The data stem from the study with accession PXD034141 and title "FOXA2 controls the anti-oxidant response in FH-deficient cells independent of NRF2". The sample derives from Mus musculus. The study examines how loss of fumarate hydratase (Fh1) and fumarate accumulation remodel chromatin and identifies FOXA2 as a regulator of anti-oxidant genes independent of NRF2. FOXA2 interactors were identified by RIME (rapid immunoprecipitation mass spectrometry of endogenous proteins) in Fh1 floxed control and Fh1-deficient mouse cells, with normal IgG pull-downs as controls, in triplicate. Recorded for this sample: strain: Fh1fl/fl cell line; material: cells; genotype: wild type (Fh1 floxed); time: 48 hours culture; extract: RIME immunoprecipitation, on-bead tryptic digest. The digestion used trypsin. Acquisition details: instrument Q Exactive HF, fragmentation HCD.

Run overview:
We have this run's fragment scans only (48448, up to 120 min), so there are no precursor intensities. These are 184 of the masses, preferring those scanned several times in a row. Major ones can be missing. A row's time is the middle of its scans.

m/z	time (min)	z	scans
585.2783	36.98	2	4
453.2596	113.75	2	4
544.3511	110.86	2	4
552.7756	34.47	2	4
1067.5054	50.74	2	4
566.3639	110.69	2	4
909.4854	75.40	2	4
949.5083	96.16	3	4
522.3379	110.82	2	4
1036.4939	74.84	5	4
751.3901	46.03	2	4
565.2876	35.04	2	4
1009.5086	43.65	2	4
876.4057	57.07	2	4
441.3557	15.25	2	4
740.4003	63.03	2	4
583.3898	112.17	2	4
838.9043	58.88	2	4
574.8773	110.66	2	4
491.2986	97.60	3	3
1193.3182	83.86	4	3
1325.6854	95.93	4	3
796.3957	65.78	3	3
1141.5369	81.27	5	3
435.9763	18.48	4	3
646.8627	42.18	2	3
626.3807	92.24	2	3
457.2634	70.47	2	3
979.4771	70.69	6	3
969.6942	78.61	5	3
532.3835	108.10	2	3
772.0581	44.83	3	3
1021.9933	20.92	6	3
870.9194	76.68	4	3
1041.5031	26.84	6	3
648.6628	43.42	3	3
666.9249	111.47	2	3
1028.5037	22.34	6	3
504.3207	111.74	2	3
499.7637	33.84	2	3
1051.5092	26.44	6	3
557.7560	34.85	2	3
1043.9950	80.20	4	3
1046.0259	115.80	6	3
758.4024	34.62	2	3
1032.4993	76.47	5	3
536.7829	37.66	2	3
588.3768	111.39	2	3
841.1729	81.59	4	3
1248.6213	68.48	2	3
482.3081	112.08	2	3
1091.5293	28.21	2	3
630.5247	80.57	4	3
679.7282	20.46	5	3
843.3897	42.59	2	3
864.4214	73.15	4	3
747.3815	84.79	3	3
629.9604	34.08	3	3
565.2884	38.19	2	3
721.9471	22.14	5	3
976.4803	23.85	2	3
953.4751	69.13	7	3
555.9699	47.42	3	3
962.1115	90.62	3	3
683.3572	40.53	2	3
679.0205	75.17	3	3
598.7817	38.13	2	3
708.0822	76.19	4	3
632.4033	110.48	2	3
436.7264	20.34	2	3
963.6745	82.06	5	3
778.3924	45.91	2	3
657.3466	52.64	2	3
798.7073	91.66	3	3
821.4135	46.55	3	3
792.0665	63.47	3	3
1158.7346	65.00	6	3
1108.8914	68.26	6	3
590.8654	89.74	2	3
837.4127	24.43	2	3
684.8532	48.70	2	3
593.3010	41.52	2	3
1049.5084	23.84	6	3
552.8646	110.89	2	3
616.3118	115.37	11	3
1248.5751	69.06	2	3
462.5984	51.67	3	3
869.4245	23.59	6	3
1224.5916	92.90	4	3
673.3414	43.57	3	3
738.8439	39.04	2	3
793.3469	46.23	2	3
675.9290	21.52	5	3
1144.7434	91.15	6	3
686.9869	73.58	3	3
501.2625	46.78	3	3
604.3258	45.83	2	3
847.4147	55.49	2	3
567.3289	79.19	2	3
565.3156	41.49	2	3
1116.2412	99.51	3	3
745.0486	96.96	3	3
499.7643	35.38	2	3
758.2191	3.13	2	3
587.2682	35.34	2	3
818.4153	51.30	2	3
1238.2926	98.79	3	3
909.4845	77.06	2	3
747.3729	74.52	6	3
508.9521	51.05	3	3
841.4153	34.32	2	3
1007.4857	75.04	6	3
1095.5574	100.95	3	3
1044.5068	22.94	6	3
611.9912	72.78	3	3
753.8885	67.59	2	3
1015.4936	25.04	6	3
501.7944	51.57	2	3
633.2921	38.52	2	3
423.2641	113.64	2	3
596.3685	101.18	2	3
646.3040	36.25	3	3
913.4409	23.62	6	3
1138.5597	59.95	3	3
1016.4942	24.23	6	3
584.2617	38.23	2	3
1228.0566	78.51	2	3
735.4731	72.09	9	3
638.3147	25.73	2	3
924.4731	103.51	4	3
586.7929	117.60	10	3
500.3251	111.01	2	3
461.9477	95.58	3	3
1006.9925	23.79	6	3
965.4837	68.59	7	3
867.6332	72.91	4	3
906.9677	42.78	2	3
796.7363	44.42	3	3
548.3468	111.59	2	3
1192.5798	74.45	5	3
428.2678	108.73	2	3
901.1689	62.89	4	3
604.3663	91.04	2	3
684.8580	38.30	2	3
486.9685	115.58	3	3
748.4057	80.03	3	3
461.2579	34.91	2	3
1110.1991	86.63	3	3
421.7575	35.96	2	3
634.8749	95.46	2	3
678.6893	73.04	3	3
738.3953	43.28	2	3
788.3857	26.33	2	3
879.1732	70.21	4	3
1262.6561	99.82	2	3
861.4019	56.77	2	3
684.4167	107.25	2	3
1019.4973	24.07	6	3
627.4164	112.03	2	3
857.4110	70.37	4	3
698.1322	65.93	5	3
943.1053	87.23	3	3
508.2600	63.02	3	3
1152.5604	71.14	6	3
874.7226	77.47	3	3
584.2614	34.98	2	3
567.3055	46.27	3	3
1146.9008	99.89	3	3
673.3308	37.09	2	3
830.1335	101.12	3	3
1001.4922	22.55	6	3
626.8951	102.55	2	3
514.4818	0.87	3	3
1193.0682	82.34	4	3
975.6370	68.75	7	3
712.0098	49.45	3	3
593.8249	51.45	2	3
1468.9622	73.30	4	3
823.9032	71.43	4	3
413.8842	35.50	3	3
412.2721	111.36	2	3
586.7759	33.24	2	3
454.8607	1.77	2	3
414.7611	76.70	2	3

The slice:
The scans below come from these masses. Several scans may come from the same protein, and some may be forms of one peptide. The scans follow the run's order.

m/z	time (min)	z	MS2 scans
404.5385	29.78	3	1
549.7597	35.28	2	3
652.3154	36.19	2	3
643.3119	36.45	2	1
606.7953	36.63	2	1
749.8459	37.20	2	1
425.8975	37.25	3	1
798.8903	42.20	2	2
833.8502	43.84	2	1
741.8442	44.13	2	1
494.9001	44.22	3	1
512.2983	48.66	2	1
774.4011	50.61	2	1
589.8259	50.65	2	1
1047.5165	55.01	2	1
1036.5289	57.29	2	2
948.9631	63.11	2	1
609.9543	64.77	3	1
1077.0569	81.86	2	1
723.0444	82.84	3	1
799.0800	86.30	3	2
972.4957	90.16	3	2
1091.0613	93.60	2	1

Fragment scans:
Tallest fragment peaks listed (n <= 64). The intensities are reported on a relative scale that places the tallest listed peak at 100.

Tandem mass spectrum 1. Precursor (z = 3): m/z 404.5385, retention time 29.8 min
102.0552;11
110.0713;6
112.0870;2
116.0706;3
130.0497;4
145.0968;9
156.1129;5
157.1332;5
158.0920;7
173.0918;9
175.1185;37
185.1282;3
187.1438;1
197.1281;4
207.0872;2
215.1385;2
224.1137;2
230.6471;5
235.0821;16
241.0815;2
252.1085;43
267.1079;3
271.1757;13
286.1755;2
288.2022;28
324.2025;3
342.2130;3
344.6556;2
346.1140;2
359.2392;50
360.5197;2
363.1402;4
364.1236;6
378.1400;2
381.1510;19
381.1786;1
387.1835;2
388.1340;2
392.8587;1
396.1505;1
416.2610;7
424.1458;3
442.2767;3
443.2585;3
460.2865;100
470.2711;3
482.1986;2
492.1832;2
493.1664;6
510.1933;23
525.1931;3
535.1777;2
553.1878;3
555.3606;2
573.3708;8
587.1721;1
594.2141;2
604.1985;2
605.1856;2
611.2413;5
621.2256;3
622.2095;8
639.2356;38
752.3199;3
Fragment assignments: y1 +R (175.1185), y2 +L (288.2022), y3 +A (359.2392), y4 +T (460.2865), y4 2+ (230.6471), y5 +I (573.3708), b2 +NH (252.1085), b3 +E (381.1510), b4 +E (510.1933), b5 +E (639.2356), b6 +I (752.3199), y1-NH3 (158.0920), y2-NH3 (271.1757), y3-NH3 (342.2130), y4-H2O (442.2767), y4-NH3 (443.2585), y5-H2O (555.3606), b2-NH3 (235.0821), b3-H2O (363.1402), b3-NH3 (364.1236), b4-H2O (492.1832), b4-NH3 (493.1664), b5-H2O (621.2256), b5-NH3 (622.2095), a2 (224.1137), a4 (482.1986), a5 (611.2413), int. TA-CO (145.0968), int. AL-CO (157.1332), int. TA (173.0918), int. AL (185.1282), int. IT-CO (187.1438), int. IT-H2O (197.1281), int. IT (215.1385), int. HE (267.1079), int. ITA (286.1755), int. HEE-H2O (378.1400), int. EEE (388.1340), int. HEE (396.1505), int. HEEE (525.1931), imm. E (102.0552), imm. H (110.0713), imm. R-NH3 (112.0870)
Suggested sequence: NHEEEITALR
P(correct): 0.99
Not ruled out: n/a
Protein: Keratin, type I cytoskeletal 19 (Krt19, P19001) (or a close relative)

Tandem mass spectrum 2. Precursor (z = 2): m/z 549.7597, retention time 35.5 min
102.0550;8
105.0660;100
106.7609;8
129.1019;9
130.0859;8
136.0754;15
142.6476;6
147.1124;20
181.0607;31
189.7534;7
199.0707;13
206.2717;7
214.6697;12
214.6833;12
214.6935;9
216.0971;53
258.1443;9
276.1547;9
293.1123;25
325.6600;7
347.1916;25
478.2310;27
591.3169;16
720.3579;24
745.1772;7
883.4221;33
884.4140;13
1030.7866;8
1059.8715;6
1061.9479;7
Fragment assignments: y1 +K (147.1124), y2 +E (276.1547), y3 +A (347.1916), y4 +M (478.2310), y5 +I (591.3169), y6 +E (720.3579), y7 +Y (883.4221), b2 +SQ (216.0971), y1-H2O (129.1019), y1-NH3 (130.0859), y2-H2O (258.1443), b2-NH3 (199.0707), int. YE (293.1123), imm. E (102.0550), imm. Y (136.0754)
Suggested sequence: SQYEIMAEK
P(correct): 0.99
Not ruled out: n/a
Protein: Keratin, type I cytoskeletal 19 (Krt19, P19001) (or a close relative)

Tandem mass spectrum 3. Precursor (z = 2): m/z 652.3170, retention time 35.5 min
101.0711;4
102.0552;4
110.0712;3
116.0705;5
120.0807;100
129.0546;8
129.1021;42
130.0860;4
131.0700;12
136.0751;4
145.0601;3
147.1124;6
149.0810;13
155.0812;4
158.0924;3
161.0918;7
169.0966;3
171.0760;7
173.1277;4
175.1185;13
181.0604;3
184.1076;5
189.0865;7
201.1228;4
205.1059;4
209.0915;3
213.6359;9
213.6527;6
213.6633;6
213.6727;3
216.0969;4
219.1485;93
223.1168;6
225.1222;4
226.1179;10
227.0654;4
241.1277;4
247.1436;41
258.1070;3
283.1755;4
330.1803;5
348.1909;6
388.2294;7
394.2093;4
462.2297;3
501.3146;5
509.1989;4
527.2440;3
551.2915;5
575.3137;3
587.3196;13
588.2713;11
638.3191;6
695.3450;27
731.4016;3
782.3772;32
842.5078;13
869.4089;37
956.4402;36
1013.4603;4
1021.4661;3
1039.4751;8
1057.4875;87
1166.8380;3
Fragment assignments: y1 +R (175.1185), y4 +GGV (388.2294), y5 +Y (551.2915), y6 +S (638.3191), y7 +G (695.3450), y8 +S (782.3772), y9 +S (869.4089), y10 +S (956.4402), y11 +T (1057.4875), b2 +FV (247.1436), b3 +T (348.1909), y1-NH3 (158.0924), y11-H2O (1039.4751), b3-H2O (330.1803), a2 (219.1485), int. SG (145.0601), int. TS-CO (161.0918), int. TS-H2O (171.0760), int. VT-CO (173.1277), int. TS (189.0865), int. VT (201.1228), imm. F (120.0807), imm. Y (136.0751)
Suggested sequence: FVTSSSGSYGGVR
P(correct): 0.99
Not ruled out: n/a
Protein: Keratin, type I cytoskeletal 19 (Krt19, P19001) (or a close relative)

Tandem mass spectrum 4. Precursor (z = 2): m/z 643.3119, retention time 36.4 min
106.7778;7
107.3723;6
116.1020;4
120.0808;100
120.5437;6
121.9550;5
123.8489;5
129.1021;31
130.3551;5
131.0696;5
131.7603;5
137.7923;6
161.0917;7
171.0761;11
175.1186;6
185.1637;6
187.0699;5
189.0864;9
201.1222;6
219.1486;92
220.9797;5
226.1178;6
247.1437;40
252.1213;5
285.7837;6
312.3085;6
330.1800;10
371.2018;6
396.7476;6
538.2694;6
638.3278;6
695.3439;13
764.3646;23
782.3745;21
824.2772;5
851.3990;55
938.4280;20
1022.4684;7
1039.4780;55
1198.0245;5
Relative to scan 3, this peptide measures about 18.01 Da lighter. Recurring here: that scan's b2, y1, y6, y7 and y8. Shifted by that mass: scan 3's y9 to 851.3990, y10 to 938.4280, y11 to 1039.4780.
Fragment assignments: y1 +R (175.1186), y6 (638.3278), y7 +G (695.3439), y8 +S (782.3745), y9 +S(-18.01) (851.3990), y10 +S (938.4280), y11 +T (1039.4780), b2 +FV (247.1437), y4-NH3 (371.2018), y8-H2O (764.3646), b3-H2O (330.1800), a2 (219.1486), int. TS-CO (161.0917), int. TS-H2O (171.0761), int. TS (189.0864), int. VT (201.1222), imm. F (120.0808)
Suggested sequence: FVTSS(-18.01)SGSYGGVR
P(correct): 0.55
Not ruled out: FVTSSS(-18.01)GSYGGVR 0.35
Too few site-determining ions to place the modification firmly.
Protein: Keratin, type I cytoskeletal 19 (Krt19, P19001) (or a close relative)

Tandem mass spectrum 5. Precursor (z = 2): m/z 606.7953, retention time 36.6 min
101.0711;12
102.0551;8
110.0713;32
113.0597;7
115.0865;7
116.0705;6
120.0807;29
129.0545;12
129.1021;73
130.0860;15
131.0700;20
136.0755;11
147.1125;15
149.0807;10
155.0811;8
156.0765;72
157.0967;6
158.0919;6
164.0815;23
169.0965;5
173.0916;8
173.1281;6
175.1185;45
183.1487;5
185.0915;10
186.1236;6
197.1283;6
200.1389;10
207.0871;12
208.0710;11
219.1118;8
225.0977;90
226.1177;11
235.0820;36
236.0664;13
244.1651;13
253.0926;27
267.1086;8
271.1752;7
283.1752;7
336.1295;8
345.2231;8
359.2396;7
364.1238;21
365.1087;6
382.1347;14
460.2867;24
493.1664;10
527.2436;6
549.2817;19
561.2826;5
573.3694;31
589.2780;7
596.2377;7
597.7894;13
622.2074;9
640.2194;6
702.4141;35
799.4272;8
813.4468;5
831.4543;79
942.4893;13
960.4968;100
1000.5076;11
Compared with scan 1, this peptide measures about 0.98 Da heavier. Shared peaks include that scan's y1, y3, y4 and y5. Shifted by that mass: scan 1's b2 to 253.0926, b3 to 382.1347, b5 to 640.2194.
Fragment assignments: y1 +R (175.1185), y3 +AL (359.2396), y4 +T (460.2867), y5 +I (573.3694), y6 +E (702.4141), y7 +E (831.4543), y8 +E (960.4968), y9 2+ +H (549.2817), b2 +N(+0.98)H (253.0926), b3 +E (382.1347), b5 +EE (640.2194), y1-NH3 (158.0919), y2-NH3 (271.1752), y7-H2O (813.4468), y8-H2O (942.4893), b2-H2O (235.0820), b2-NH3 (236.0664), b3-H2O (364.1238), b3-NH3 (365.1087), b4-H2O (493.1664), b5-H2O (622.2074), a2 (225.0977), prec-H2O 2+ (597.7894), int. TA-H2O (155.0811), int. TA (173.0916), int. HE (267.1086), imm. E (102.0551), imm. H (110.0713)
Suggested sequence: N(+0.98)HEEEITALR
P(correct): 0.99
Not ruled out: n/a
Protein: Keratin, type I cytoskeletal 19 (Krt19, P19001) (or a close relative)

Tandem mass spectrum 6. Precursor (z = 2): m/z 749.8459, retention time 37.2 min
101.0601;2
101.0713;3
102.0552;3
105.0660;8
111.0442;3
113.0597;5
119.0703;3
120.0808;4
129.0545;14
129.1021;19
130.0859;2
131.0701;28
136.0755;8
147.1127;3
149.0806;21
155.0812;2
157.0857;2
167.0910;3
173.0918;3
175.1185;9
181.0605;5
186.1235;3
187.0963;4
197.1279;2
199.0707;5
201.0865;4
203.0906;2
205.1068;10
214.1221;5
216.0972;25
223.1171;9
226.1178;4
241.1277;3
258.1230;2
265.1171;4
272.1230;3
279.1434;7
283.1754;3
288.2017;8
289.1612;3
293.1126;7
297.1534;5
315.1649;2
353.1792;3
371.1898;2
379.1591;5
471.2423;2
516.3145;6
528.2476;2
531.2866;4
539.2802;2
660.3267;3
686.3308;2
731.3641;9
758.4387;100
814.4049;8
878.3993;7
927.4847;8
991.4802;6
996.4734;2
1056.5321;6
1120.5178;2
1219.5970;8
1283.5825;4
Against scan 2, this peptide measures about 400.17 Da heavier. Recurring here: scan 2's b2. Moved by the same mass: that scan's y4 to 878.3993 (y6 here), y5 to 991.4802 (y7 here), y6 to 1120.5178 (y8 here), y7 to 1283.5825 (y9 here).
Fragment assignments: y1 +R (175.1185), y2 +N (289.1612), y3 +K(+114.03) (531.2866), y4 +E (660.3267), y5 +A (731.3641), y6 +M(+15.99) (878.3993), y7 +I (991.4802), y8 +E (1120.5178), y9 +Y (1283.5825), b2 +SQ (216.0972), b3 +Y (379.1591), y6-CH4SO (814.4049), y7-CH4SO (927.4847), y8-CH4SO (1056.5321), b2-NH3 (199.0707), imm. Q (101.0713), imm. E (102.0552), imm. Y (136.0755)
Suggested sequence: SQYEIM(+15.99)AEK(+114.03)NR
P(correct): 0.90
Not ruled out: n/a
Protein: Keratin, type I cytoskeletal 19 (Krt19, P19001) (or a close relative)

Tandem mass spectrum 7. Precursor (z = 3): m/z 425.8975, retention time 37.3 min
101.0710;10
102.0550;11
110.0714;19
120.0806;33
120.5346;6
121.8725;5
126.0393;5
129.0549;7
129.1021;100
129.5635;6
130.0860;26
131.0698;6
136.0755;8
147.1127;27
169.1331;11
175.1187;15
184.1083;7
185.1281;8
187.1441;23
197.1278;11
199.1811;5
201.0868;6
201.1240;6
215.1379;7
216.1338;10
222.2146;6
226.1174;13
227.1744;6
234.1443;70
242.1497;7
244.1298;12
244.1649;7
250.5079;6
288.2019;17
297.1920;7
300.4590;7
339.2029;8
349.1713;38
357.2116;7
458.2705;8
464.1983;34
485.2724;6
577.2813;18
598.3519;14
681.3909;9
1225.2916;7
Fragment assignments: y1 +K (147.1127), y2 +S (234.1443), y3 +N(+0.98) (349.1713), y4 +D (464.1983), y5 +I (577.2813), b2 +DK (244.1298), b3 +I (357.2116), b6 +LGA (598.3519), y1-H2O (129.1021), y1-NH3 (130.0860), b2-H2O (226.1174), b3-H2O (339.2029), b7-H2O (681.3909), a2 (216.1338), int. TI-CO (187.1441), int. TI-H2O (197.1278), int. IL-CO (199.1811), int. TI (215.1379), int. IL (227.1744), int. LGA (242.1497)
Suggested sequence: DKILGATIDN(+0.98)SK
P(correct): 0.99
Not ruled out: n/a
Protein: Keratin, type I cytoskeletal 19 (Krt19, P19001) (or a close relative)

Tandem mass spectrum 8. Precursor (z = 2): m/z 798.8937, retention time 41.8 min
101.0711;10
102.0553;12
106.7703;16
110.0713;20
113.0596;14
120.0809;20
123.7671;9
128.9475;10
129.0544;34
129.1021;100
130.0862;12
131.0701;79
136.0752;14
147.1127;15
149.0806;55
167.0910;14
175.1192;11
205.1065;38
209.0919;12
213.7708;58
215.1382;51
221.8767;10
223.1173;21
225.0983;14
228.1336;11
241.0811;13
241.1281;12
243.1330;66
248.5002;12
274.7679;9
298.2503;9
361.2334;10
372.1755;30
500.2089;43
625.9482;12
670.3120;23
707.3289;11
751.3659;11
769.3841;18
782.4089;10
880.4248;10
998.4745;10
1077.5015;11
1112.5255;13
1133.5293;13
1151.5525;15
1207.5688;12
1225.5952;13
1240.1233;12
Fragment assignments: y4 (500.2089), y6 +AV (670.3120), y7 +V (769.3841), y9 +TQ (998.4745), y10 +N (1112.5255), y11 +L (1225.5952), b2 +IE (243.1330), b3 +E (372.1755), y7-H2O (751.3659), y8-NH3 (880.4248), a2 (215.1382), imm. Q (101.0711), imm. E (102.0553), imm. H (110.0713)
Suggested sequence: IEELNTQVAVHSEQ
P(correct): 0.99
Not ruled out: n/a
Protein: Keratin, type I cytoskeletal 19 (Krt19, P19001) (or a close relative)

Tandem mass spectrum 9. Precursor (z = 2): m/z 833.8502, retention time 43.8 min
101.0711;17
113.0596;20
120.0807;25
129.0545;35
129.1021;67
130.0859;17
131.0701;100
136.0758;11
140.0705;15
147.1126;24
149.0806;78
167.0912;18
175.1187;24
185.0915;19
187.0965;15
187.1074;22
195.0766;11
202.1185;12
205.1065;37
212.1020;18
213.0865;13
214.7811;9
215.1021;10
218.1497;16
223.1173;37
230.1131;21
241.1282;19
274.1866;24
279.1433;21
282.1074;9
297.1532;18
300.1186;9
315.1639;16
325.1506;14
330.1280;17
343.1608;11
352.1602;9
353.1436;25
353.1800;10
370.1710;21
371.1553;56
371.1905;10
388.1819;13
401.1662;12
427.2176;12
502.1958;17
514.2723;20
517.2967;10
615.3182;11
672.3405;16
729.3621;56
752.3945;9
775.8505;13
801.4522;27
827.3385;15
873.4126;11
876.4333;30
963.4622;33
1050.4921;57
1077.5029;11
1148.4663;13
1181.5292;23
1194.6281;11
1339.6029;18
Fragment assignments: y1 +R (175.1187), y2 +V (274.1866), y9 (827.3385), y12 +SSF (1148.4663), b2 +QT (230.1131), b4 +SA (388.1819), y6-H3PO4 (514.2723), y7-H3PO4 (615.3182), y8-H3PO4 (672.3405), y9-H3PO4 (729.3621), y10-H3PO4 (876.4333), y11-H3PO4 (963.4622), y12-H3PO4 (1050.4921), y13-H3PO4 (1181.5292), y15-H3PO4 (1339.6029), b2-H2O (212.1020), b2-NH3 (213.0865), b3-NH3 (300.1186), b4-H2O (370.1710), b4-NH3 (371.1553), b5-NH3 (502.1958), a1 (101.0711), a2 (202.1185), imm. F (120.0807)
Suggested sequence: QTSAMSSFGGTGGGS(+79.97)VR
P(correct): 0.95
Not ruled out: n/a
Protein: Keratin, type I cytoskeletal 19 (Krt19, P19001) (or a close relative)

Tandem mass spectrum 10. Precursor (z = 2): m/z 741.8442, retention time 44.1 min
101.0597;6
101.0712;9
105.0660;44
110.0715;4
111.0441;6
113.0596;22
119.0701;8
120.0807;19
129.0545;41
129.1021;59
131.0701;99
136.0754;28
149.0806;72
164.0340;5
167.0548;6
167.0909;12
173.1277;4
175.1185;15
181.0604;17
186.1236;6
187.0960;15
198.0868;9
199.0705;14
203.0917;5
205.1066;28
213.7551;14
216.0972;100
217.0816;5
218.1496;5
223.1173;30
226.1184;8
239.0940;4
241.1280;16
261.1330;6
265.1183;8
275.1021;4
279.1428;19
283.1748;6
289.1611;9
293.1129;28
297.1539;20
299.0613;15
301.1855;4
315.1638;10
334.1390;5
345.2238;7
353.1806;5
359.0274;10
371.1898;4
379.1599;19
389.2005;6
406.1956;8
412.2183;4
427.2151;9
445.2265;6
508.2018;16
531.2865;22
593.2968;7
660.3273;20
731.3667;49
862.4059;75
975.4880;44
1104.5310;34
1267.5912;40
Relative to scan 6, the neutral mass is about 16.00 Da lighter. Shared peaks include scan 6's b2, b3, y1, y2, y3, y4 and y5. Moved by the same mass: scan 6's y6 to 862.4059, y7 to 975.4880, y8 to 1104.5310, y9 to 1267.5912.
Fragment assignments: y1 +R (175.1185), y2 +N (289.1611), y3 +K(+114.03) (531.2865), y4 +E (660.3273), y5 +A (731.3667), y6 +M (862.4059), y7 +I (975.4880), y8 +E (1104.5310), y9 +Y (1267.5912), b2 +SQ (216.0972), b3 +Y (379.1599), b4 +E (508.2018), b2-H2O (198.0868), b2-NH3 (199.0705), int. YEI (406.1956), imm. Q (101.0712), imm. Y (136.0754)
Suggested sequence: SQYEIMAEK(+114.03)NR
P(correct): 0.90
Not ruled out: n/a
Protein: Keratin, type I cytoskeletal 19 (Krt19, P19001) (or a close relative)

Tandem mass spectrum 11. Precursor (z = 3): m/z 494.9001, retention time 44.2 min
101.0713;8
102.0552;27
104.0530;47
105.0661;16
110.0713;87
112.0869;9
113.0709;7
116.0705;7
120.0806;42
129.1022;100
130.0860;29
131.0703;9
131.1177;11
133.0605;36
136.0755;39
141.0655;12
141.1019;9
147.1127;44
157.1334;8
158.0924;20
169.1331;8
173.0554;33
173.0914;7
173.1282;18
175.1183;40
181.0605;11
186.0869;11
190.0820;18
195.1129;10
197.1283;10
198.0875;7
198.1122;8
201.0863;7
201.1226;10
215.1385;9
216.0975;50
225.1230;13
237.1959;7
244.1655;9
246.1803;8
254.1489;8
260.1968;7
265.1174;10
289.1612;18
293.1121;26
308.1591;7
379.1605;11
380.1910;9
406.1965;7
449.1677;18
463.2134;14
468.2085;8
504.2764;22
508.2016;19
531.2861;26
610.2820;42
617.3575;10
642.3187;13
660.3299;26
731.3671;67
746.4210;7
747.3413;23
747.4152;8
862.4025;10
Same neutral mass as scan 10, at another charge and at about the same time. The peaks in common include scan 10's b3, b4, y1, y2, y3, y4, y5 and y6.
Fragment assignments: y1 +R (175.1183), y2 +N (289.1612), y3 +K(+114.03) (531.2861), y4 +E (660.3299), y5 +A (731.3671), y6 +M (862.4025), b2 +SQ (216.0975), b3 +Y (379.1605), b4 +E (508.2016), y1-NH3 (158.0924), y4-H2O (642.3187), b2-H2O (198.0875), int. YEI (406.1965), imm. Q (101.0713), imm. E (102.0552), imm. M (104.0530), imm. R-NH3 (112.0869), imm. Y (136.0755)
Suggested sequence: SQYEIMAEK(+114.03)NR
P(correct): 0.90
Not ruled out: n/a
Protein: Keratin, type I cytoskeletal 19 (Krt19, P19001) (or a close relative)

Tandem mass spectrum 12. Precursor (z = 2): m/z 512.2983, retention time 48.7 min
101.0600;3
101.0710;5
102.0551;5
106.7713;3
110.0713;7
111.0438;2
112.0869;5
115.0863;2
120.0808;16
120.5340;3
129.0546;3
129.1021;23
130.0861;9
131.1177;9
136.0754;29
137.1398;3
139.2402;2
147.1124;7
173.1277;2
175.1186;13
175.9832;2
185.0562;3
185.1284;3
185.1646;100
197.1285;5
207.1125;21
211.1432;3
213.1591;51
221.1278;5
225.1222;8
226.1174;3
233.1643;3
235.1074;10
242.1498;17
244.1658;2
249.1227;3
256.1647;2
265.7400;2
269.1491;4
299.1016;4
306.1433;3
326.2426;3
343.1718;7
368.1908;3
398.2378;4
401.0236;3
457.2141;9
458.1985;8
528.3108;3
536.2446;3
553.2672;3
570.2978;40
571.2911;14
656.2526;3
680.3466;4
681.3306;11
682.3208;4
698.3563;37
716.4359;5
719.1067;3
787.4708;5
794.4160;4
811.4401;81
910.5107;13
Fragment assignments: y1 +R (175.1186), y4 +D(-18.01)NA (457.2141), y5 +I (570.2978), y6 +Q (698.3563), y7 +L (811.4401), y8 +V (910.5107), b2 +IV (213.1591), b3 +L (326.2426), y3-NH3 (343.1718), y5-NH3 (553.2672), y6-H2O (680.3466), y6-NH3 (681.3306), y7-NH3 (794.4160), a2 (185.1646), int. LQ (242.1498), imm. Q (101.0710), imm. R-NH3 (112.0869)
Suggested sequence: IVLQID(-18.01)NAR
P(correct): 0.90
Not ruled out: n/a
Protein: Keratin, type I cytoskeletal 19 (Krt19, P19001) (or a close relative)

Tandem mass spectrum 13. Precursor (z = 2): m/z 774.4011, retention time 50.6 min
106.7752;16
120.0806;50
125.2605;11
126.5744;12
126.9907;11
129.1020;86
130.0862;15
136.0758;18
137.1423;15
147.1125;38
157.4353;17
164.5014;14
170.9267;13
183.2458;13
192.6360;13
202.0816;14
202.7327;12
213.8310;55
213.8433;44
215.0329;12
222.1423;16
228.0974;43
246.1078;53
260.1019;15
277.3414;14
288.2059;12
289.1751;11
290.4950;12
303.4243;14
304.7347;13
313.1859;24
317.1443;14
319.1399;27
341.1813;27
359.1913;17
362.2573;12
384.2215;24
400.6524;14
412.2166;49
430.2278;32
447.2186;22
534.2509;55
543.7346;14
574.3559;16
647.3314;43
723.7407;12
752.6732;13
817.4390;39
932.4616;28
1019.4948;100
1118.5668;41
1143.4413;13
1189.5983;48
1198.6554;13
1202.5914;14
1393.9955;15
Fragment assignments: y1 +K (147.1125), y4 +GNE (447.2186), y5 +S (534.2509), y6 +L (647.3314), y8 +GL (817.4390), y9 +D (932.4616), y10 +S (1019.4948), y11 +V (1118.5668), y12 +A (1189.5983), b3 +SGT (246.1078), b4 +L (359.1913), b5 +A (430.2278), y1-H2O (129.1020), y1-NH3 (130.0862), b3-H2O (228.0974), b4-H2O (341.1813), b5-H2O (412.2166)
Suggested sequence: SGTLAVSDGLLSGNEK
P(correct): 0.99
Not ruled out: n/a
Protein: Keratin, type I cytoskeletal 19 (Krt19, P19001) (or a close relative)

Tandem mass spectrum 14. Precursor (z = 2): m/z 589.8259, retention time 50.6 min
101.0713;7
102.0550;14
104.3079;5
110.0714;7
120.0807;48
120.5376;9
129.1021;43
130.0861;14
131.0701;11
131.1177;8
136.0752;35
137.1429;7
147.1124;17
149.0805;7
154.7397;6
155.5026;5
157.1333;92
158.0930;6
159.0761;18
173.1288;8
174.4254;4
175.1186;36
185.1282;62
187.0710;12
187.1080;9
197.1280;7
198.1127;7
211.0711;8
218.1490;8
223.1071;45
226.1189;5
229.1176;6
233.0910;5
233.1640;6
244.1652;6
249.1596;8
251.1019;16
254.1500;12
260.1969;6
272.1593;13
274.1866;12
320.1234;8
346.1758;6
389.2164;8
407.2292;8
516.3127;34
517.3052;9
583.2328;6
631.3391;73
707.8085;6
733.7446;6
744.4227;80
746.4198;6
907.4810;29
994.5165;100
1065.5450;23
Fragment assignments: y1 +R (175.1186), y2 +V (274.1866), y3 +K(+114.03) (516.3127), y4 +D (631.3391), y5 +L (744.4227), y6 +Y (907.4810), y7 +S (994.5165), y8 +A (1065.5450), b2 +LA (185.1282), b3 +S (272.1593), y1-NH3 (158.0930), b3-H2O (254.1500), a2 (157.1333), a3 (244.1652), int. AS (159.0761), int. SY-CO (223.1071), int. LD (229.1176), int. SY-H2O (233.0910), int. SY (251.1019), imm. Y (136.0752)
Suggested sequence: LASYLDK(+114.03)VR
P(correct): 0.90
Not ruled out: n/a
Protein: Keratin, type I cytoskeletal 19 (Krt19, P19001) (or a close relative)

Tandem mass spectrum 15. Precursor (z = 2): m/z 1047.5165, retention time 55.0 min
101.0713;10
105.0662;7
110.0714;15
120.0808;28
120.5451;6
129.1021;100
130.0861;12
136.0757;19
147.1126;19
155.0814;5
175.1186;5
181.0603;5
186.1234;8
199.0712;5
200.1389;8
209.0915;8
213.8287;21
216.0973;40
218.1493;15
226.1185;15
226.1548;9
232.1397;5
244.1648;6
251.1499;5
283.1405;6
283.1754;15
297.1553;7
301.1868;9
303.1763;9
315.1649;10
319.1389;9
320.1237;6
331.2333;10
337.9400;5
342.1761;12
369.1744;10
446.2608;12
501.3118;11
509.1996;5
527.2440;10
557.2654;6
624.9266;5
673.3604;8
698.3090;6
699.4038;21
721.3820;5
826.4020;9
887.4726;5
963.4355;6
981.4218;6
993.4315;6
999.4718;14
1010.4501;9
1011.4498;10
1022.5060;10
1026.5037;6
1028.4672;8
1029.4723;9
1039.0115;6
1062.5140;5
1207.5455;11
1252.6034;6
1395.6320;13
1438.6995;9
Fragment assignments: y1 +K (147.1126), y2 +A (218.1493), y3 +L (331.2333), y4 +D (446.2608), y7 +PGV (699.4038), y9 +ST (887.4726), y12 +E(+21.98)VD (1252.6034), y14 +SV (1438.6995), b2 +SQ (216.0973), b3 +V (315.1649), b6 +GGQ (557.2654), b12 (1207.5455), b14 +ST (1395.6320), y1-H2O (129.1021), y1-NH3 (130.0861), y2-H2O (200.1389), b2-NH3 (199.0712), b3-H2O (297.1553), prec-NH3 2+ (1039.0115), int. QVGG (342.1761), int. PGVD (369.1744), imm. Q (101.0713)
Suggested sequence: SQVGGQVSVEVDSTPGVDLAK with a sodium ion in place of a proton (+21.982 Da) (unlocalised)
P(correct): 0.90
Not ruled out: n/a
Protein: Keratin, type I cytoskeletal 19 (Krt19, P19001) (or a close relative)

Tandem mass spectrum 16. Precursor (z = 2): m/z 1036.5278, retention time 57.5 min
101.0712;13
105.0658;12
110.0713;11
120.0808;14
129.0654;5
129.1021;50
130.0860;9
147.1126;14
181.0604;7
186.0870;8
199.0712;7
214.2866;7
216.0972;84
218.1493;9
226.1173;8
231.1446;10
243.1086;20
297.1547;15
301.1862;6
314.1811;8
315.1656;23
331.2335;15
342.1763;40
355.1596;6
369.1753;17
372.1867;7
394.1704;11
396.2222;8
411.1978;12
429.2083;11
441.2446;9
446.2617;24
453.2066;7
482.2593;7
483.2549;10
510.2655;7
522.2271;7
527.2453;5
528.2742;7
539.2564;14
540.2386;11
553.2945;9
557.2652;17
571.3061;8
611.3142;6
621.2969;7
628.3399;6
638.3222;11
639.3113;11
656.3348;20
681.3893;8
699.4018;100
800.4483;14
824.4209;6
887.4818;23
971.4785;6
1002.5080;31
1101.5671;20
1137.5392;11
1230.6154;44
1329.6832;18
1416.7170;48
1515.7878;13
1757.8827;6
Relative to scan 15, this peptide measures about 21.98 Da lighter. Recurring here: that scan's b3, b6, y1, y2, y3, y4, y7 and y9. Moved by the same mass: scan 15's y12 to 1230.6154, y14 to 1416.7170.
Fragment assignments: y1 +K (147.1126), y2 +A (218.1493), y3 +L (331.2335), y4 +D (446.2617), y7 +PGV (699.4018), y8 +T (800.4483), y9 +S (887.4818), y10 +D (1002.5080), y11 +V (1101.5671), y12 +E (1230.6154), y13 +V (1329.6832), y14 +S (1416.7170), y15 +V (1515.7878), y18 +GGQ (1757.8827), b2 +SQ (216.0972), b3 +V (315.1656), b4 +G (372.1867), b5 +G (429.2083), b6 +Q (557.2652), b7 +V (656.3348), b10 +SVE (971.4785), y1-H2O (129.1021), y1-NH3 (130.0860), y7-H2O (681.3893), b2-NH3 (199.0712), b3-H2O (297.1547), b4-NH3 (355.1596), b5-H2O (411.1978), b6-H2O (539.2564), b6-NH3 (540.2386), b7-H2O (638.3222), b7-NH3 (639.3113), b9-H2O (824.4209), a7 (628.3399), int. GQ (186.0870), int. GGQ (243.1086), int. QVGG (342.1763), int. PGVD (369.1753), int. PGVDL (482.2593), int. PGVDLA (553.2945), imm. Q (101.0712)
Suggested sequence: SQVGGQVSVEVDSTPGVDLAK
P(correct): 0.99
Not ruled out: n/a
Protein: Keratin, type I cytoskeletal 19 (Krt19, P19001) (or a close relative)

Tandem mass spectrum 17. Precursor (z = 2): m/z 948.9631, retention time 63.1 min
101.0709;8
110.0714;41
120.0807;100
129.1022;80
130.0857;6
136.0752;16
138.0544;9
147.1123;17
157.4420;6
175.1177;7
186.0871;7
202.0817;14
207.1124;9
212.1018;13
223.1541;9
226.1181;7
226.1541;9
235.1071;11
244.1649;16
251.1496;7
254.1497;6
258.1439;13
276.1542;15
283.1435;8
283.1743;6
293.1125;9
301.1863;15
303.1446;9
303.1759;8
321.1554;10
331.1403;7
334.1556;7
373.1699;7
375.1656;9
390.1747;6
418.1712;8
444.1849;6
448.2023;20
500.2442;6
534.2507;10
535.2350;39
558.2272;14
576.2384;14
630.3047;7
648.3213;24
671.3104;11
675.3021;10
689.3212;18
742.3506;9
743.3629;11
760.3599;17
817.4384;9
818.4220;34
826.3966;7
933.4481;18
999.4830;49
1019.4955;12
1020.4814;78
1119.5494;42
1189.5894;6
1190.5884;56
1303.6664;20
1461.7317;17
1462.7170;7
Fragment assignments: y1 +K (147.1123), y2 +E (276.1542), y4 +GN(+0.98) (448.2023), y5 +S (535.2350), y6 +L (648.3213), y8 +GL (818.4220), y9 +D (933.4481), y10 +S (1020.4814), y11 +V (1119.5494), y12 +A (1190.5884), y13 +L (1303.6664), y15 +GT (1461.7317), b3 +GGS (202.0817), y1-H2O (129.1022), y1-NH3 (130.0857), y2-H2O (258.1439), y3-H2O (373.1699), y6-H2O (630.3047), b4-H2O (331.1403), b5-H2O (418.1712), b7-H2O (576.2384), b8-H2O (689.3212), b9-H2O (760.3599), int. SF-CO (207.1124), int. SF (235.1071), imm. F (120.0807)
Suggested sequence: GGSFSGTLAVSDGLLSGN(+0.98)EK
P(correct): 0.98
Not ruled out: n/a
Protein: Keratin, type I cytoskeletal 19 (Krt19, P19001) (or a close relative)

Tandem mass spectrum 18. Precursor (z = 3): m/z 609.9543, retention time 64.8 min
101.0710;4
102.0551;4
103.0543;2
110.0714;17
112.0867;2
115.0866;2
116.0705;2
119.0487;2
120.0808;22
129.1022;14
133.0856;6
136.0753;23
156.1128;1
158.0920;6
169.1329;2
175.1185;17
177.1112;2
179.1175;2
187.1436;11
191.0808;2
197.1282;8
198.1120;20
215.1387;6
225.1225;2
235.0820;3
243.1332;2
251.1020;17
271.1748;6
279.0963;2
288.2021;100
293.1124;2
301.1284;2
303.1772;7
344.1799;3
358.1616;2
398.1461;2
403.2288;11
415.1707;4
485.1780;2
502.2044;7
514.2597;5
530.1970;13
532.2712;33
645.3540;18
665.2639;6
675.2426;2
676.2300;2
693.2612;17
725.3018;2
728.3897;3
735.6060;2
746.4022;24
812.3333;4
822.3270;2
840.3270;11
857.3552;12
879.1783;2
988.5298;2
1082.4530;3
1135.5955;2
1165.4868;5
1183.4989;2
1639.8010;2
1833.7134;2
Fragment assignments: y1 +R (175.1185), y2 +L (288.2021), y3 +D (403.2288), y4 +E (532.2712), y5 +I (645.3540), y6 +T (746.4022), y7 +K(+114.03) (988.5298), y8 +F (1135.5955), b2 +DY (279.0963), b4 +NH (530.1970), b5 +Y (693.2612), b6 +F (840.3270), b7 +K(+114.03) (1082.4530), b8 +T (1183.4989), y1-NH3 (158.0920), y2-NH3 (271.1748), y4-H2O (514.2597), y6-H2O (728.3897), b5-NH3 (676.2300), b8-H2O (1165.4868), a2 (251.1020), a4 (502.2044), a5 (665.2639), a6 (812.3333), int. TI-CO (187.1436), int. TI-H2O (197.1282), int. TI (215.1387), int. IE-H2O (225.1225), int. IE (243.1332), int. HY (301.1284), int. K(+114.03)T (344.1799), int. IED (358.1616), int. YNH (415.1707), imm. E (102.0551), imm. H (110.0714), imm. R-NH3 (112.0867), imm. F (120.0808), imm. Y (136.0753)
Suggested sequence: DYNHYFK(+114.03)TIEDLR
P(correct): 0.90
Not ruled out: n/a
Protein: Keratin, type I cytoskeletal 19 (Krt19, P19001) (or a close relative)

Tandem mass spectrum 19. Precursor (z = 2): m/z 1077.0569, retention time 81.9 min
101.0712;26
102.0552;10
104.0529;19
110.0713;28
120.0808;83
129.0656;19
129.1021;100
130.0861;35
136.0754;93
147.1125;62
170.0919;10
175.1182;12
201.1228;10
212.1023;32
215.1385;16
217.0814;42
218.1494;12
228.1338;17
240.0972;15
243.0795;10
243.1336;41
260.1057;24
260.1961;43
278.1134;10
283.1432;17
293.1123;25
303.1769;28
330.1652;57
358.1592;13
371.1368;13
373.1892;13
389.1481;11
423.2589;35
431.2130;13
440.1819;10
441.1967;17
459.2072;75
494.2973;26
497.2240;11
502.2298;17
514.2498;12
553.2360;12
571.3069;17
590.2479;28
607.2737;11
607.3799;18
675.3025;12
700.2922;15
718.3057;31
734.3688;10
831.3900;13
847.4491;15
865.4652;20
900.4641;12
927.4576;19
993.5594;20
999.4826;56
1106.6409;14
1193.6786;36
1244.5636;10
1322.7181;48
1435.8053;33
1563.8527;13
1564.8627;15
Fragment assignments: y1 +K (147.1125), y2 +L (260.1961), y3 +Y (423.2589), y4 +A (494.2973), y5 +L (607.3799), y7 +EE (865.4652), y8 +K (993.5594), y9 +L (1106.6409), y10 +S (1193.6786), y11 +E (1322.7181), y12 +I (1435.8053), y13 +Q (1563.8527), b2 +TD (217.0814), b3 +L (330.1652), b4 +E (459.2072), b5 +M (590.2479), b6 +Q (718.3057), b7 +I (831.3900), y1-H2O (129.1021), y1-NH3 (130.0861), y7-H2O (847.4491), b4-H2O (441.1967), b6-H2O (700.2922), a4 (431.2130), int. SL (201.1228), int. LE-CO (215.1385), int. LE (243.1336), int. MQ (260.1057), int. DLE (358.1592), int. EMQ-H2O (371.1368), int. MQI (373.1892), int. EMQ (389.1481), int. LEMQ (502.2298), imm. Q (101.0712), imm. E (102.0552), imm. M (104.0529), imm. Y (136.0754), y13 M+1 (1564.8627)
Suggested sequence: TDLEMQIESLKEELAYLK
P(correct): 0.99
Not ruled out: n/a
Protein: Keratin, type I cytoskeletal 19 (Krt19, P19001) (or a close relative)

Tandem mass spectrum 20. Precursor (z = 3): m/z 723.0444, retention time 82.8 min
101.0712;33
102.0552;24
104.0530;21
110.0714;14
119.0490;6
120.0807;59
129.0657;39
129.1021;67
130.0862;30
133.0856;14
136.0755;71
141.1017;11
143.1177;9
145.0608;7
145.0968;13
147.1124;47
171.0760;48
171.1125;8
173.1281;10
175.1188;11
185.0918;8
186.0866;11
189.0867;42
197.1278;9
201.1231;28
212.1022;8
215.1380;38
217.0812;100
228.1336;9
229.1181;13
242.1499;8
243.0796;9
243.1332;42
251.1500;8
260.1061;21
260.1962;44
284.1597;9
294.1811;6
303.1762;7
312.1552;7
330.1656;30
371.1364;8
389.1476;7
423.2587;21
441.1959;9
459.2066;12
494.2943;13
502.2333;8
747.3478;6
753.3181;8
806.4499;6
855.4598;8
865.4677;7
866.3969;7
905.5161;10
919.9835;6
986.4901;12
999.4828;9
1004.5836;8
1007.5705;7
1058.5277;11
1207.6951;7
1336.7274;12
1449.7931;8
Relative to scan 19, this peptide measures about 14.01 Da heavier. The peaks in common include that scan's b2, b3, b4, y1, y2, y3, y4 and y7. Shifted by that mass: scan 19's y8 to 1007.5705, y10 to 1207.6951, y11 to 1336.7274, y12 to 1449.7931.
Fragment assignments: y1 +K (147.1124), y2 +L (260.1962), y3 +Y (423.2587), y4 +A (494.2943), y7 +EEL (865.4677), y8 +K(+14.02) (1007.5705), y10 +SL (1207.6951), y11 +E (1336.7274), y12 +I (1449.7931), b2 +TD (217.0812), b3 +L (330.1656), b4 +E (459.2066), y1-H2O (129.1021), y1-NH3 (130.0862), b3-H2O (312.1552), b4-H2O (441.1959), a2 (189.0867), int. SL-CO (173.1281), int. SL (201.1231), int. LE-CO (215.1380), int. DL (229.1181), int. QI (242.1499), int. LE (243.1332), int. MQ (260.1061), int. EMQ-H2O (371.1364), int. EMQ (389.1476), int. LEMQ (502.2333), imm. Q (101.0712), imm. E (102.0552), imm. M (104.0530), imm. Y (136.0755)
Suggested sequence: TDLEMQIESLK(+14.02)EELAYLK
P(correct): 0.80
Not ruled out: n/a
Protein: Keratin, type I cytoskeletal 19 (Krt19, P19001) (or a close relative), if the peptide is right

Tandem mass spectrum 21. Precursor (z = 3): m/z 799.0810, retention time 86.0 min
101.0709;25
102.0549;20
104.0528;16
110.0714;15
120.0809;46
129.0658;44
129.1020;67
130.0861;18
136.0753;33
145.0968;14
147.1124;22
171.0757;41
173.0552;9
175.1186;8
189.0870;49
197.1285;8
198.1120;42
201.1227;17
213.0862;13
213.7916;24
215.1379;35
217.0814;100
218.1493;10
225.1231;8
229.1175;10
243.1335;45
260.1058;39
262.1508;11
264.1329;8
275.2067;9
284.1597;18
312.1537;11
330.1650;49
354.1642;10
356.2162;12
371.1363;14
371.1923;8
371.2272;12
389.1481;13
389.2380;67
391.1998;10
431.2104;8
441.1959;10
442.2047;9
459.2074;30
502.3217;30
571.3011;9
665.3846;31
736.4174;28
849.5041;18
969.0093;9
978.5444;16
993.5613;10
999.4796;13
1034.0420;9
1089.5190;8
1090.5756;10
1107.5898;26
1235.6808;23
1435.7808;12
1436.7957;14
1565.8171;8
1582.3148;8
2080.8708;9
Relative to scan 19, this peptide measures about 242.12 Da heavier. Shared peaks include that scan's b2, b3, b4 and y1. Moved by the same mass: scan 19's y2 to 502.3217 (y3 here), y3 to 665.3846 (y4 here), y4 to 736.4174 (y5 here), y5 to 849.5041 (y6 here), y7 to 1107.5898 (y8 here).
Fragment assignments: y1 +K (147.1124), y2 +K(+114.03) (389.2380), y3 +L (502.3217), y4 +Y (665.3846), y5 +A (736.4174), y6 +L (849.5041), y7 +E (978.5444), y8 +E (1107.5898), y9 +K (1235.6808), y15 2+ (969.0093), b2 +TD (217.0814), b3 +L (330.1650), b4 +E (459.2074), y1-H2O (129.1020), y1-NH3 (130.0861), y2-H2O (371.2272), b3-H2O (312.1537), b4-H2O (441.1959), a2 (189.0870), a4 (431.2104), int. SL (201.1227), int. LE-CO (215.1379), int. LE-H2O (225.1231), int. DL (229.1175), int. LE (243.1335), int. MQ (260.1058), int. LK(+114.03) (356.2162), int. EMQ-H2O (371.1363), int. QIE (371.1923), int. EMQ (389.1481), imm. Q (101.0709), imm. E (102.0549), imm. M (104.0528), imm. Y (136.0753)
Suggested sequence: TDLEMQIESLKEELAYLK(+114.03)K
P(correct): 0.90
Not ruled out: n/a
Protein: Keratin, type I cytoskeletal 19 (Krt19, P19001) (or a close relative)

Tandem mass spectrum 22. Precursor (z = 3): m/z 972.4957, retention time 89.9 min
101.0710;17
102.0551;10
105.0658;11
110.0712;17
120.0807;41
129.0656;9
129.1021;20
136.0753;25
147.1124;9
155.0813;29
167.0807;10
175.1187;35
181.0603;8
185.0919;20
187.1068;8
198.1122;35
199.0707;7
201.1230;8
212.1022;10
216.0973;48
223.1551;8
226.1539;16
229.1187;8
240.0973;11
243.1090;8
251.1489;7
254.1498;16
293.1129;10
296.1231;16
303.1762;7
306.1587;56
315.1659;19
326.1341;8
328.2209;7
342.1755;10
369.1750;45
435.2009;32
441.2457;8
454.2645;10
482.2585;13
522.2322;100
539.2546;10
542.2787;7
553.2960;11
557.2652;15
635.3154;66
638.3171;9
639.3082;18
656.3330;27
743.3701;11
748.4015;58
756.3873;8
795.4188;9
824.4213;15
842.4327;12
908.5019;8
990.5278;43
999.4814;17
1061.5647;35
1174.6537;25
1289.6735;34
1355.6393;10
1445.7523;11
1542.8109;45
Compared with scan 16, this peptide measures about 843.42 Da heavier. Shared peaks include that scan's b2, b3, b6 and b7. Moved by the same mass: that scan's y1 to 990.5278 (y7 here), y2 to 1061.5647 (y8 here), y3 to 1174.6537 (y9 here), y4 to 1289.6735 (y10 here), y7 to 1542.8109 (y13 here).
Fragment assignments: y1 +R (175.1187), y2 +M (306.1587), y3 +E (435.2009), y4 +S (522.2322), y5 +L (635.3154), y6 +I (748.4015), y7 +K(+114.04) (990.5278), y8 +A (1061.5647), y9 +L (1174.6537), y10 +D (1289.6735), y12 +GV (1445.7523), y13 +P (1542.8109), b2 +SQ (216.0973), b3 +V (315.1659), b6 +GGQ (557.2652), b7 +V (656.3330), b8 +S (743.3701), b9 +V (842.4327), b2-NH3 (199.0707), b6-H2O (539.2546), b7-H2O (638.3171), b7-NH3 (639.3082), b9-H2O (824.4213), b14-H2O (1355.6393), int. PG (155.0813), int. VS (187.1068), int. LS (201.1230), int. VE (229.1187), int. GGQ (243.1090), int. PGV (254.1498), int. QVGG (342.1755), int. PGVD (369.1750), int. PGVDL (482.2585), int. PGVDLA (553.2960), imm. Q (101.0710), imm. E (102.0551)
Suggested sequence: SQVGGQVSVEVDSTPGVDLAK(+114.04)ILSEMR
P(correct): 0.90
Not ruled out: n/a
Protein: Keratin, type I cytoskeletal 19 (Krt19, P19001) (or a close relative)

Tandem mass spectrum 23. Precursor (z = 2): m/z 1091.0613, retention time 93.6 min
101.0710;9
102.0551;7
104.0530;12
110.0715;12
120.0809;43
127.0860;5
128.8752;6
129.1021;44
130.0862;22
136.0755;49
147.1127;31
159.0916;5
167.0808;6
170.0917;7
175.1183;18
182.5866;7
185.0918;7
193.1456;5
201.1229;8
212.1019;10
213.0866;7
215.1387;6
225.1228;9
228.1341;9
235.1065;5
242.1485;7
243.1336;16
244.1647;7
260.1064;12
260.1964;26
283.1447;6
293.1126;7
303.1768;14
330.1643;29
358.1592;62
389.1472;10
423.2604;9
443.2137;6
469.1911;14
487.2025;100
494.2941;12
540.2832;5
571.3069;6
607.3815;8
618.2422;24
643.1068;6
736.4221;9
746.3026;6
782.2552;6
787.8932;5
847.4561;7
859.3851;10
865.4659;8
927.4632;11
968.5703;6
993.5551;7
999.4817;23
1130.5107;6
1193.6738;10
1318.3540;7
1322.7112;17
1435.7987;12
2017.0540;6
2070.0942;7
Compared with scan 19, the neutral mass is about 28.01 Da heavier. The peaks in common include that scan's y3, y4, y5, y7, y8, y10, y11 and y12. Moved by the same mass: that scan's b5 to 618.2422, b6 to 746.3026, b7 to 859.3851.
Fragment assignments: y1 +K (147.1127), y2 +L (260.1964), y3 +Y (423.2604), y4 +A (494.2941), y5 +L (607.3815), y6 +E (736.4221), y7 +E (865.4659), y8 +K (993.5551), y10 +SL (1193.6738), y11 +E (1322.7112), y12 +I (1435.7987), b3 +(+27.99)-TDL (358.1592), b4 +E (487.2025), b5 +M (618.2422), b6 +Q (746.3026), b7 +I (859.3851), y1-H2O (129.1021), y1-NH3 (130.0862), y7-H2O (847.4561), b4-H2O (469.1911), a1 (102.0551), a3 (330.1643), int. SL (201.1229), int. LE-CO (215.1387), int. LE-H2O (225.1228), int. AY (235.1065), int. QI (242.1485), int. LE (243.1336), int. MQ (260.1064), int. EMQ (389.1472), int. EELA (443.2137), imm. Q (101.0710), imm. M (104.0530), imm. Y (136.0755)
Suggested sequence: (+27.99)-TDLEMQIESLKEELAYLK
P(correct): 0.75
Not ruled out: (+27.99)-TLDEMQIESLKEELAYLK 0.10
The peaks leave doubt about the order of one residue pair.
Protein: Keratin, type I cytoskeletal 19 (Krt19, P19001) (or a close relative), if the peptide is right

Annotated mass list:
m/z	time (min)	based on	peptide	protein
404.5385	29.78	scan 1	NHEEEITALR	Krt19 (or a close relative)
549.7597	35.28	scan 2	SQYEIMAEK	Krt19 (or a close relative)
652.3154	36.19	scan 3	FVTSSSGSYGGVR	Krt19 (or a close relative)
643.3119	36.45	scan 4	FVTSS(-18.01)SGSYGGVR (site uncertain)	Krt19 (or a close relative)
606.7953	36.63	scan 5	N(+0.98)HEEEITALR	Krt19 (or a close relative)
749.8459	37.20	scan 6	SQYEIM(+15.99)AEK(+114.03)NR	Krt19 (or a close relative)
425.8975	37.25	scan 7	DKILGATIDN(+0.98)SK	Krt19 (or a close relative)
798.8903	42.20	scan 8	IEELNTQVAVHSEQ	Krt19 (or a close relative)
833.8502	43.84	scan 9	QTSAMSSFGGTGGGS(+79.97)VR	Krt19 (or a close relative)
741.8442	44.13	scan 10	SQYEIMAEK(+114.03)NR	Krt19 (or a close relative)
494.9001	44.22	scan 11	SQYEIMAEK(+114.03)NR	Krt19 (or a close relative)
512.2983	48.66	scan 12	IVLQID(-18.01)NAR	Krt19 (or a close relative)
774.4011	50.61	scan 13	SGTLAVSDGLLSGNEK	Krt19 (or a close relative)
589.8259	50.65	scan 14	LASYLDK(+114.03)VR	Krt19 (or a close relative)
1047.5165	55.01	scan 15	SQVGGQVSVEVDSTPGVDLAK plus a sodium ion in place of a proton (+21.982 Da), site not determined	Krt19 (or a close relative)
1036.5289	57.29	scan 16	SQVGGQVSVEVDSTPGVDLAK	Krt19 (or a close relative)
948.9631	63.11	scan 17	GGSFSGTLAVSDGLLSGN(+0.98)EK	Krt19 (or a close relative)
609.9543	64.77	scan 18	DYNHYFK(+114.03)TIEDLR	Krt19 (or a close relative)
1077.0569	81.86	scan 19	TDLEMQIESLKEELAYLK	Krt19 (or a close relative)
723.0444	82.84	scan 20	TDLEMQIESLK(+14.02)EELAYLK (uncertain)	Krt19 (or a close relative), if the peptide is right
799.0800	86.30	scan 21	TDLEMQIESLKEELAYLK(+114.03)K	Krt19 (or a close relative)
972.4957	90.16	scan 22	SQVGGQVSVEVDSTPGVDLAK(+114.04)ILSEMR	Krt19 (or a close relative)
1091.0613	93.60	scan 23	(+27.99)-TDLEMQIESLKEELAYLK (uncertain)	Krt19 (or a close relative), if the peptide is right

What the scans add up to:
- Scans 1, 2, 3, 4, 5, 6, 7, 8, 9, 10, 11, 12, 13, 14, 15, 16, 17, 18, 19, 21 and 22: 16 peptides of Keratin, type I cytoskeletal 19 (Krt19, P19001). These scans cover residues 8-24, 52-84, 94-102, 129-162, 201-267 and 278-291 of its 403 residues. 2 of the peptides could also come from a close relative. Scans 20 and 23 may belong here too.